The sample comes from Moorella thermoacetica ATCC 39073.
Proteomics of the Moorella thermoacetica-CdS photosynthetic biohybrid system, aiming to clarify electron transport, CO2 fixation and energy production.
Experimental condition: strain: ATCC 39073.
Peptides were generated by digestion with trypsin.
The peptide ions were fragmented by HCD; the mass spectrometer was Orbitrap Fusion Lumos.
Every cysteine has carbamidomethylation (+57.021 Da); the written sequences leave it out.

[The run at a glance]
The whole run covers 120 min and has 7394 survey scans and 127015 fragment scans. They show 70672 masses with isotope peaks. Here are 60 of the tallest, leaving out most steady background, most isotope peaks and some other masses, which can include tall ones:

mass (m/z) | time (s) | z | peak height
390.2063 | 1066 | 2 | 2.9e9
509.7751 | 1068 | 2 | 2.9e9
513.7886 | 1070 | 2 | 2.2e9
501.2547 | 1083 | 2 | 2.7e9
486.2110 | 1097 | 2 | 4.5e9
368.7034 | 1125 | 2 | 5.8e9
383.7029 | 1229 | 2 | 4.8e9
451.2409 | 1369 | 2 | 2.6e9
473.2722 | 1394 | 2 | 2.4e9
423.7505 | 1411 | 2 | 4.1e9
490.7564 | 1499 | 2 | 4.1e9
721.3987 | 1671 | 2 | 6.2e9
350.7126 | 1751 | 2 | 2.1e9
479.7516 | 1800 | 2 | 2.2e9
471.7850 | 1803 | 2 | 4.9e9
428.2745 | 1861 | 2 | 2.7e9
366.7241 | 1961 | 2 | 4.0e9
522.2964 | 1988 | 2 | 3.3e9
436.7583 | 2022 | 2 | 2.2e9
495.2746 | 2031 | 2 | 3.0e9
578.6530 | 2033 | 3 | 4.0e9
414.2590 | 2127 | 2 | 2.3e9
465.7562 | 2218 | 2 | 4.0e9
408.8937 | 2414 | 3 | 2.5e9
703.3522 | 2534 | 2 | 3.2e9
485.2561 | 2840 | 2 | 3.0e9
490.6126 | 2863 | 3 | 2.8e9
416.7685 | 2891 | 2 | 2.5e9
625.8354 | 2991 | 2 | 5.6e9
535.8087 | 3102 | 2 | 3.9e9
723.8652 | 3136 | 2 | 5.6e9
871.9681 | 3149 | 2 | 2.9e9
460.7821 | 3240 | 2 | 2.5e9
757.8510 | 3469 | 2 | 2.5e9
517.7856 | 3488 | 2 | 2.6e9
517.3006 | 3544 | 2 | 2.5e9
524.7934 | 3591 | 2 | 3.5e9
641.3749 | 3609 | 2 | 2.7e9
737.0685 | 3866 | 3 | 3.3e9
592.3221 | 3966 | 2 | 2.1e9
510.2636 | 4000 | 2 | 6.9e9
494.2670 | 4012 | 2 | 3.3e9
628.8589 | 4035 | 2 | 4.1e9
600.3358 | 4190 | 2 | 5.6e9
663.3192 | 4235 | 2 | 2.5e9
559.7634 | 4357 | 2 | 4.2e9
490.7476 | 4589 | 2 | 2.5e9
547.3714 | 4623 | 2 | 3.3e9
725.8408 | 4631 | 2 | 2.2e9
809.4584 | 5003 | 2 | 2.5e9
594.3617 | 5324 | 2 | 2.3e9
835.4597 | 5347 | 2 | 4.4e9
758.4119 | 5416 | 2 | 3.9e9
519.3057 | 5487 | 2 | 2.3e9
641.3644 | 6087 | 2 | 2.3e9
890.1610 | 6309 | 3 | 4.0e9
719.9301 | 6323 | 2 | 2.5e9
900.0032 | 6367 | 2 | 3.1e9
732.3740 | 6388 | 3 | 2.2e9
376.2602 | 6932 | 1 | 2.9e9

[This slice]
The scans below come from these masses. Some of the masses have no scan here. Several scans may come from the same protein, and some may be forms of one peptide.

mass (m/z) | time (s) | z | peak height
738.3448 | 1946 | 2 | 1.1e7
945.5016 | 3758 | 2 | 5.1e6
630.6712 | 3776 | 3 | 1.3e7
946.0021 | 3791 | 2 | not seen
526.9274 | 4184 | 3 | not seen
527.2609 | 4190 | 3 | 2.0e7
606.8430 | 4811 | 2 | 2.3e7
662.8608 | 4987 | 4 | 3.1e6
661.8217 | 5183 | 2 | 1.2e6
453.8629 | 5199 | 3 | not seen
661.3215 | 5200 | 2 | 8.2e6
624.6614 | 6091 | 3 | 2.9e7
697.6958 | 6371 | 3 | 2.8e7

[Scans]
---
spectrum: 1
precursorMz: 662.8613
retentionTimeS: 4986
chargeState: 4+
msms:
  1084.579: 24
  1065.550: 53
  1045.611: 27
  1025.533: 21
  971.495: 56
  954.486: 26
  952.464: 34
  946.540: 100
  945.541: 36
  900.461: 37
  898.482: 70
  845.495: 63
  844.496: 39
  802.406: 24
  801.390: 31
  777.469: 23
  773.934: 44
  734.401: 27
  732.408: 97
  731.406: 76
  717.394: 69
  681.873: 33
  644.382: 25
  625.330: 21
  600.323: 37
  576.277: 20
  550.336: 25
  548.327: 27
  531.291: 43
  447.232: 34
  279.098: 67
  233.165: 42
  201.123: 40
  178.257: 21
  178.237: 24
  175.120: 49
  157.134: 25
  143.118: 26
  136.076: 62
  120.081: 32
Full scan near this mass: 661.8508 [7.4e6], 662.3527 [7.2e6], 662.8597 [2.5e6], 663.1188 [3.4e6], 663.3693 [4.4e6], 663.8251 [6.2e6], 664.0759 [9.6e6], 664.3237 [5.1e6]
Labelled peaks: 175.120 y1+ +R; 550.336 y4+ +YLV; 777.469 y6+ +NI; 625.330 y10++; 681.873 y11++ +L; 717.394 y12++ +A; 773.934 y13++ +I; 731.406 y20+++; 576.277 b5-H2O+; 801.390 b8-H2O+; 900.461 b9-H2O+; 971.495 b10-H2O+; 1084.579 b11-H2O+; 201.123 a2+; 136.076 imm(Y)
Top hit: EVVEHPGAVAIIALDNDKNIYLVR (confidence 90%)
From: NUDIX hydrolase (Moth_1504, Q2RIC6)

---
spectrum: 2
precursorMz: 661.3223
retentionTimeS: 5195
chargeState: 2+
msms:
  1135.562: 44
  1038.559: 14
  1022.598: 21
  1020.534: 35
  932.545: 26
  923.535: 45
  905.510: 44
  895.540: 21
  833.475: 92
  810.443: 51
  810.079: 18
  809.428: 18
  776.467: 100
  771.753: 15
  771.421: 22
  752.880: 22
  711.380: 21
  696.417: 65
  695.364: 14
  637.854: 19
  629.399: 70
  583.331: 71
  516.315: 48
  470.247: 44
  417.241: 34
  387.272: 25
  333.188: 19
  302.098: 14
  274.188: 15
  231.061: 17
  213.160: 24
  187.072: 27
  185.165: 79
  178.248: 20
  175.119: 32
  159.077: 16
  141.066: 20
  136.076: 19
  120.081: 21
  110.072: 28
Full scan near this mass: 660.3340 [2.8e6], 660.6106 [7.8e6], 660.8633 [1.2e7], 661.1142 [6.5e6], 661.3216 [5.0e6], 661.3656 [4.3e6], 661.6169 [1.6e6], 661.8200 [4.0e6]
Labelled peaks: 175.119 y1+ +R; 274.188 y2+ +V; 387.272 y3+ +I; 516.315 y4+ +E; 629.399 y5+ +L; 776.467 y6+ +F; 905.510 y7+ +E; 1020.534 y8+ +D; 1135.562 y9+ +D; 187.072 b2+ +AD; 302.098 b3+ +D; 159.077 a2+; 120.081 imm(F)
Top hit: ADDDEFLEIVR (confidence 90%)
From: NUDIX hydrolase (Moth_1504, Q2RIC6)

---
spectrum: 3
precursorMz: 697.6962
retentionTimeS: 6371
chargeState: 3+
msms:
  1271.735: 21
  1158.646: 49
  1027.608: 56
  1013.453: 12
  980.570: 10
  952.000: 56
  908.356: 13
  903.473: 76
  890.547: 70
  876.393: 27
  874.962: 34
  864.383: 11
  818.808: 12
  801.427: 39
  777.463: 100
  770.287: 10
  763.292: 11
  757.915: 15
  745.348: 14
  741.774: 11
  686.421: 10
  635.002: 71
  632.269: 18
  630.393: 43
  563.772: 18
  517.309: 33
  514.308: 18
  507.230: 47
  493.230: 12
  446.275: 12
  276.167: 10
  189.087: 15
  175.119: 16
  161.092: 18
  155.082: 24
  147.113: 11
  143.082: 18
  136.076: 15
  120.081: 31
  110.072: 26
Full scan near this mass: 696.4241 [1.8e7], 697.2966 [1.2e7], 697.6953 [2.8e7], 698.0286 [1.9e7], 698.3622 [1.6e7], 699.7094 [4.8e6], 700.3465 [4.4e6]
Labelled peaks: 175.119 y1+ +R; 446.275 y4+ +TGL; 517.309 y5+ +A; 630.393 y6+ +L; 777.463 y7+ +F; 890.547 y8+ +L; 1027.608 y9+ +H; 514.308 y9++; 1158.646 y10+ +M; 1271.735 y11+ +I; 757.915 y13++ +NE; 801.427 y14++ +S; 874.962 y15++ +F; 903.473 y16++ +G; 952.000 y17++ +P; 635.002 y17+++; 189.087 b2+ +ST; 161.092 a2+; 155.082 internal-PG; 632.269 internal-PGFSNE; 110.072 imm(H); 120.081 imm(F)
Top hit: STPGFSNEIMHLFLATGLR (confidence 99%)
From: NUDIX hydrolase (Moth_1504, Q2RIC6)

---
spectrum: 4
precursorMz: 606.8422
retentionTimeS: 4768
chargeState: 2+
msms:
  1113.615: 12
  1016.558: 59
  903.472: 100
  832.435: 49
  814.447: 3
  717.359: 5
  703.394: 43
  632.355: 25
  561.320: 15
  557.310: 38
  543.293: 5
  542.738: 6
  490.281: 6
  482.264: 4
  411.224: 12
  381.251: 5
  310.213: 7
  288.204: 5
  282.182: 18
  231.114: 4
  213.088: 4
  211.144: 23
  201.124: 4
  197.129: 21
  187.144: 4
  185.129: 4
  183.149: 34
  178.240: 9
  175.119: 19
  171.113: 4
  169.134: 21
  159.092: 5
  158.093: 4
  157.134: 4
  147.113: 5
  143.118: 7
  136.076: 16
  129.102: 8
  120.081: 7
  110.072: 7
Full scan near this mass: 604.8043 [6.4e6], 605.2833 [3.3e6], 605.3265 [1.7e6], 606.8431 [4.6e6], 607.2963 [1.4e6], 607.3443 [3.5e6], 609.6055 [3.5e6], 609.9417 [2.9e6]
Labelled peaks: 175.119 y1+ +R; 288.204 y2+ +L; 490.281 y4+ +MA; 561.320 y5+ +A; 632.355 y6+ +A; 703.394 y7+ +A; 832.435 y8+ +E; 903.472 y9+ +A; 1016.558 y10+ +L; 1113.615 y11+ +P; 557.310 y11++; 197.129 b2+ +VP; 310.213 b3+ +L; 381.251 b4+ +A; 158.093 y1-NH3+; 169.134 a2+; 157.134 internal-LA-CO; 183.149 internal-PL-CO; 185.129 internal-LA; 211.144 internal-PL; 282.182 internal-PLA; 411.224 internal-PLAE; 482.264 internal-PLAEA
Top hit: VPLAEAAAMALR (confidence 99%)
From: NUDIX hydrolase (Moth_1504, Q2RIC6)

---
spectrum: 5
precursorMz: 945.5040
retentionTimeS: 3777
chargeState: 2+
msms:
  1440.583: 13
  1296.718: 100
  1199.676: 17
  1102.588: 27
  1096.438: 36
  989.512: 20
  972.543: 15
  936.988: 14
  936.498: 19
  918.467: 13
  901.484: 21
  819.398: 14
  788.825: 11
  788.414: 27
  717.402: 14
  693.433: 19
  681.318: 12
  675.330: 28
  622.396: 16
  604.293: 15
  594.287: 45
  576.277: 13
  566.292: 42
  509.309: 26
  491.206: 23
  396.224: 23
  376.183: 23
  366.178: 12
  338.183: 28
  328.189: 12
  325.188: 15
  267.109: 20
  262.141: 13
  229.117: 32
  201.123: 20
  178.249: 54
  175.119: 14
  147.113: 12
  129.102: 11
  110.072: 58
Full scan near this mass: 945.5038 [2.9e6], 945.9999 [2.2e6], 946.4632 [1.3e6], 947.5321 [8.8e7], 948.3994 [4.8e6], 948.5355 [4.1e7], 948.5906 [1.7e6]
Labelled peaks: 147.113 y1+ +K; 262.141 y2+ +D; 376.183 y3+ +N; 491.206 y4+ +D; 604.293 y5+ +L; 675.330 y6+ +A; 788.414 y7+ +I; 901.484 y8+ +I; 972.543 y9+ +A; 1199.676 y12+ +GAV; 1296.718 y13+ +P; 717.402 y14++ +H; 229.117 b2+ +EV; 328.189 b3+ +V; 594.287 b5+ +EH; 819.398 b8+ +PGA; 918.467 b9+ +V; 989.512 b10+ +A; 1102.588 b11+ +I; 129.102 y1-H2O+; 576.277 b5-H2O+; 201.123 a2+; 566.292 a5+; 936.498 parent-H2O++; 936.988 parent-NH3++; 267.109 internal-EH; 325.188 internal-PGAV; 366.178 internal-VEH; 396.224 internal-PGAVA; 509.309 internal-PGAVAI; 110.072 imm(H)
Top hit: EVVEHPGAVAIIALDNDK (confidence 99%)
From: NUDIX hydrolase (Moth_1504, Q2RIC6)

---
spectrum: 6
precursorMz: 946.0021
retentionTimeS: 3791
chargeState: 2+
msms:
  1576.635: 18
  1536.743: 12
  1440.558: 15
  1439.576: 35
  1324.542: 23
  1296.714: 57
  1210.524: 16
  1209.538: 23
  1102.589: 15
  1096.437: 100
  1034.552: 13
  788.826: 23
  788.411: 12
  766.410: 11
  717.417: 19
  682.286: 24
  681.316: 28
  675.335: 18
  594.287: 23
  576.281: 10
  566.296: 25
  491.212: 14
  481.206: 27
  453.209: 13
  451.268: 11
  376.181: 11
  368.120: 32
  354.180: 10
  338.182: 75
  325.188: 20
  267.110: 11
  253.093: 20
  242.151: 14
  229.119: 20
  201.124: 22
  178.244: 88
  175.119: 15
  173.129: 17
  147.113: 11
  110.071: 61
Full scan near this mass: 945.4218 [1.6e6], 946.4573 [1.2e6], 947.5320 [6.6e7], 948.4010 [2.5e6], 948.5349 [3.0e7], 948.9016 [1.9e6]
Labelled peaks: 147.113 y1+ +K; 376.181 y3+ +ND; 491.212 y4+ +D; 675.335 y6+ +AL; 788.411 y7+ +I; 1296.714 y13+; 229.119 b2+ +EV; 594.287 b5+ +VEH; 1102.589 b11+; 576.281 b5-H2O+; 201.124 a2+; 566.296 a5+; 242.151 internal-AVA; 325.188 internal-PGAV; 110.071 imm(H)
Top hit: EVVEHPGAVAIIALDNDK isolated at M+1 (confidence 90%)
From: NUDIX hydrolase (Moth_1504, Q2RIC6)

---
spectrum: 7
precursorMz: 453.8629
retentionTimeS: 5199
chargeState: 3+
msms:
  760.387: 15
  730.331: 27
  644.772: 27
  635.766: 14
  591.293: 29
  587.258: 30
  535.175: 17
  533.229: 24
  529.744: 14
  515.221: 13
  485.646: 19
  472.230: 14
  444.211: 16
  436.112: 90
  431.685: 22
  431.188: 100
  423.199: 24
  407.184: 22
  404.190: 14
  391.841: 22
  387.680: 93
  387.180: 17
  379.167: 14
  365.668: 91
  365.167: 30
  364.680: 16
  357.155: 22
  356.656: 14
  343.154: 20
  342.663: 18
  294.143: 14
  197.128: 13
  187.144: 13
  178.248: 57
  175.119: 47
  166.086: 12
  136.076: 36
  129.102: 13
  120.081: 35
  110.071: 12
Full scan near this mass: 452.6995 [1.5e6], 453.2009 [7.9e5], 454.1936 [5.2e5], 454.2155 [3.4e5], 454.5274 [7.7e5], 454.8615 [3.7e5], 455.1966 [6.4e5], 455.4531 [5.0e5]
Labelled peaks: 175.119 y1+ +R; 472.230 y7++; 529.744 y8++ +D; 587.258 y9++ +D; 391.841 y9+++; 644.772 y10++ +D; 635.766 y10-H2O++; 120.081 imm(F)
Top hit: ADDDEFLEIVR plus a calcium ion in place of two protons (+37.947 Da), site not determined (confidence 90%)
From: NUDIX hydrolase (Moth_1504, Q2RIC6)

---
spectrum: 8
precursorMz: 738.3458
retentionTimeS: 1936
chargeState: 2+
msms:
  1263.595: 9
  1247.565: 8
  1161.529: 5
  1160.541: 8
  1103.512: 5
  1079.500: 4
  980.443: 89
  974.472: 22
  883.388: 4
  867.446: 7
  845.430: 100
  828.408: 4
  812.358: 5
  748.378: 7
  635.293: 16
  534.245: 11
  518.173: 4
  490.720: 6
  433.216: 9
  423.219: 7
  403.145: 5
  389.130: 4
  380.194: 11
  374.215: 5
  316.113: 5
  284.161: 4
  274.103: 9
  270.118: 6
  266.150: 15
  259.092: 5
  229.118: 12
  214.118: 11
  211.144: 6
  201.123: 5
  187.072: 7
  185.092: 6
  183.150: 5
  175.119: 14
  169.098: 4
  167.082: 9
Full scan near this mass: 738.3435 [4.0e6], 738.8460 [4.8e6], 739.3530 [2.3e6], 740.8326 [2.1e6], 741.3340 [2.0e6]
Labelled peaks: 175.119 y1+ +R; 374.215 y3+ +AQ; 534.245 y4+ +C; 635.293 y5+ +T; 748.378 y6+ +L; 845.430 y7+ +P; 423.219 y7++; 974.472 y8+ +E; 1103.512 y9+ +E; 1160.541 y10+ +G; 1247.565 y11+ +S; 229.118 b2+ +LD; 828.408 y7-NH3+; 201.123 a2+; 183.150 internal-PL-CO; 187.072 internal-GE; 211.144 internal-PL; 259.092 internal-EE; 274.103 internal-SGE; 316.113 internal-GEE; 389.130 internal-DSGE; 403.145 internal-SGEE
Top hit: LDSGEEPLTCAQR (confidence 99%)
From: NUDIX hydrolase (Moth_1504, Q2RIC6)
Apparently also in the isolation window: VNPSVPAYTDSNGR, charge 2, m/z 738.86; its peaks: 214.118 b2+; 433.216 y4+; 812.358 y7+; 883.388 y8+; 980.443 y9+; 1263.595 y12+

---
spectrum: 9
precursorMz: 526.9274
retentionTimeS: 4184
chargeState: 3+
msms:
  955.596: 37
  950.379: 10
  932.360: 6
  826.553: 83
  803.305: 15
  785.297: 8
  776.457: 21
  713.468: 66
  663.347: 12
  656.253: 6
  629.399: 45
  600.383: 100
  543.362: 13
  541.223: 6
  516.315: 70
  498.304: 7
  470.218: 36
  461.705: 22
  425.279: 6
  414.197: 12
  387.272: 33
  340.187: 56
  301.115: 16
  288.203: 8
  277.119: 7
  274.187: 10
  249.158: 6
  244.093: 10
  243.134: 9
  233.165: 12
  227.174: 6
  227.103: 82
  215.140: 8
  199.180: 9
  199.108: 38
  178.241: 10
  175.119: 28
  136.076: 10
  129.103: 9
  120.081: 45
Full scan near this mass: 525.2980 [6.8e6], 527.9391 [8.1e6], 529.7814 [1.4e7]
Compared with scan 2, this peptide measures about 257.13 Da heavier. Recurring here: that scan's y1+, y2+, y3+, y4+ and y5+.
Labelled peaks: 175.119 y1+ +R; 274.187 y2+ +V; 387.272 y3+ +I; 516.315 y4+ +E; 629.399 y5+ +L; 803.305 b7+; 950.379 b8+ +F; 498.304 y4-H2O+; 541.223 b5-H2O+; 656.253 b6-H2O+; 785.297 b7-H2O+; 932.360 b8-H2O+; 120.081 imm(F)
Top hit: EKADDDEFLEIVR (confidence 99%)
From: NUDIX hydrolase (Moth_1504, Q2RIC6)

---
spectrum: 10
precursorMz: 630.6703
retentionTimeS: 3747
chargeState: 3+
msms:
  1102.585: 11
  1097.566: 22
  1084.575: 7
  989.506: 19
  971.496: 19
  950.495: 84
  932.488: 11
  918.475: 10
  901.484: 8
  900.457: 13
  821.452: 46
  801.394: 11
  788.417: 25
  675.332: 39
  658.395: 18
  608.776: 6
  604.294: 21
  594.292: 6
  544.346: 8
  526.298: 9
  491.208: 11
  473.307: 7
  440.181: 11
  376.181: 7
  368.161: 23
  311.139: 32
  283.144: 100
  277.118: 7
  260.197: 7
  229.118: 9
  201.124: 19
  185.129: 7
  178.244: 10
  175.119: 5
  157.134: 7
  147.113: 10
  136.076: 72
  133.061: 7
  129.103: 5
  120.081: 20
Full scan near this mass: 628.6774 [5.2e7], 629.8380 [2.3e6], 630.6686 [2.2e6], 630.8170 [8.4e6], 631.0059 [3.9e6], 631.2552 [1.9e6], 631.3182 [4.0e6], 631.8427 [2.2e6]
The same neutral mass as scan 5, in a different charge state and at about the same time. Recurring here: that scan's b11+, y1+, y3+, y4+, y5+, y6+, y7+ and y8+.
Labelled peaks: 147.113 y1+ +K; 376.181 y3+ +ND; 491.208 y4+ +D; 604.294 y5+ +L; 675.332 y6+ +A; 788.417 y7+ +I; 901.484 y8+ +I; 229.118 b2+ +EV; 594.292 b5+ +VEH; 918.475 b9+; 989.506 b10+ +A; 1102.585 b11+ +I; 129.103 y1-H2O+; 801.394 b8-H2O+; 900.457 b9-H2O+; 971.496 b10-H2O+; 1084.575 b11-H2O+; 201.124 a2+
Top hit: EVVEHPGAVAIIALDNDK (confidence 99%)
From: NUDIX hydrolase (Moth_1504, Q2RIC6)
Apparently also in the isolation window: YFEYNANVLK, charge 2, m/z 630.82; its peaks: 260.197 y2+; 311.139 b2+; 440.181 b3+; 473.307 y4+; 544.346 y5+; 821.452 y7+; 950.495 y8+; 1097.566 y9+

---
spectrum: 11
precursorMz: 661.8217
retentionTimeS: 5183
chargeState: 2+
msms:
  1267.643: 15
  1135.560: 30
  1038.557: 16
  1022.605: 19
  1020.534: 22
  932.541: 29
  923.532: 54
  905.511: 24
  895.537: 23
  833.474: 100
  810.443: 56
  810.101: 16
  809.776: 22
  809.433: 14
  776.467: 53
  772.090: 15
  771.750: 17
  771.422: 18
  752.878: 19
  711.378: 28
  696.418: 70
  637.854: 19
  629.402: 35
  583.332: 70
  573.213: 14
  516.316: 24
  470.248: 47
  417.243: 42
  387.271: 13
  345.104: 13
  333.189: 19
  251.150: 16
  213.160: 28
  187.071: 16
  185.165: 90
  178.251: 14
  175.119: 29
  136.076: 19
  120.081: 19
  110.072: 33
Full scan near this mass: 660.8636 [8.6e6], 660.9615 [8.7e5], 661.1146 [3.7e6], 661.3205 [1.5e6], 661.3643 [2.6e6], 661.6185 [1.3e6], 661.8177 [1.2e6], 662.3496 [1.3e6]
Labelled peaks: 175.119 y1+ +R; 387.271 y3+ +IV; 516.316 y4+ +E; 629.402 y5+ +L; 776.467 y6+ +F; 905.511 y7+ +E; 1020.534 y8+ +D; 1135.560 y9+ +D; 187.071 b2+ +AD; 120.081 imm(F)
Top hit: ADDDEFLEIVR isolated at M+1 (confidence 99%)
From: NUDIX hydrolase (Moth_1504, Q2RIC6)

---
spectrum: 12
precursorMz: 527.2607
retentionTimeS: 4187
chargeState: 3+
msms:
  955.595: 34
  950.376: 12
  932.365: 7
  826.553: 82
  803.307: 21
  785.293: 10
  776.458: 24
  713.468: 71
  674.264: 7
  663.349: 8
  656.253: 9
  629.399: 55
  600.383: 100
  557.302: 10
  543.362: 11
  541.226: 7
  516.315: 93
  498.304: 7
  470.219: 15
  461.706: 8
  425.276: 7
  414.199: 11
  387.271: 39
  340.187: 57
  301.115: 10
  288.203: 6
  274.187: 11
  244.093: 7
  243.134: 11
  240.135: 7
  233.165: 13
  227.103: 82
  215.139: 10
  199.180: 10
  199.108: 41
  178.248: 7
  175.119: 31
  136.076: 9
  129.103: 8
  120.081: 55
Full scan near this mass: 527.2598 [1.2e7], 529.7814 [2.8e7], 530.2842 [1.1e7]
Labelled peaks: 175.119 y1+ +R; 274.187 y2+ +V; 387.271 y3+ +I; 516.315 y4+ +E; 629.399 y5+ +L; 674.264 b6+; 803.307 b7+ +E; 950.376 b8+ +F; 498.304 y4-H2O+; 240.135 b2-H2O+; 541.226 b5-H2O+; 656.253 b6-H2O+; 785.293 b7-H2O+; 932.365 b8-H2O+; 120.081 imm(F)
Top hit: EKADDDEFLEIVR isolated at M+1 (confidence 99%)
From: NUDIX hydrolase (Moth_1504, Q2RIC6)

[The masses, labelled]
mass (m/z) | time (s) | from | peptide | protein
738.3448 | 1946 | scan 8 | LDSGEEPLTCAQR | NUDIX hydrolase (Q2RIC6)
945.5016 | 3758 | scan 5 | EVVEHPGAVAIIALDNDK | NUDIX hydrolase (Q2RIC6)
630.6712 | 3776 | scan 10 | EVVEHPGAVAIIALDNDK | NUDIX hydrolase (Q2RIC6)
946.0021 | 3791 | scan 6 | EVVEHPGAVAIIALDNDK isolated at M+1 | NUDIX hydrolase (Q2RIC6)
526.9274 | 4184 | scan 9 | EKADDDEFLEIVR | NUDIX hydrolase (Q2RIC6)
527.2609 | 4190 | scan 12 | EKADDDEFLEIVR isolated at M+1 | NUDIX hydrolase (Q2RIC6)
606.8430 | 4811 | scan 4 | VPLAEAAAMALR | NUDIX hydrolase (Q2RIC6)
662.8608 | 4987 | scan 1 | EVVEHPGAVAIIALDNDKNIYLVR | NUDIX hydrolase (Q2RIC6)
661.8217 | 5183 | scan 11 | ADDDEFLEIVR isolated at M+1 | NUDIX hydrolase (Q2RIC6)
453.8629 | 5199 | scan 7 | ADDDEFLEIVR plus a calcium ion in place of two protons (+37.947 Da), site not determined | NUDIX hydrolase (Q2RIC6)
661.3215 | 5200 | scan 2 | ADDDEFLEIVR | NUDIX hydrolase (Q2RIC6)
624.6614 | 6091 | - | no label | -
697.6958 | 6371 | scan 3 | STPGFSNEIMHLFLATGLR | NUDIX hydrolase (Q2RIC6)

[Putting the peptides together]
- Scans 1, 2, 3, 4, 5, 6, 7, 8, 9, 10, 11 and 12: 7 peptides of NUDIX hydrolase (Moth_1504, Q2RIC6). These scans cover residues 37-60, 78-90, 111-129 and 133-157 of its 178 residues.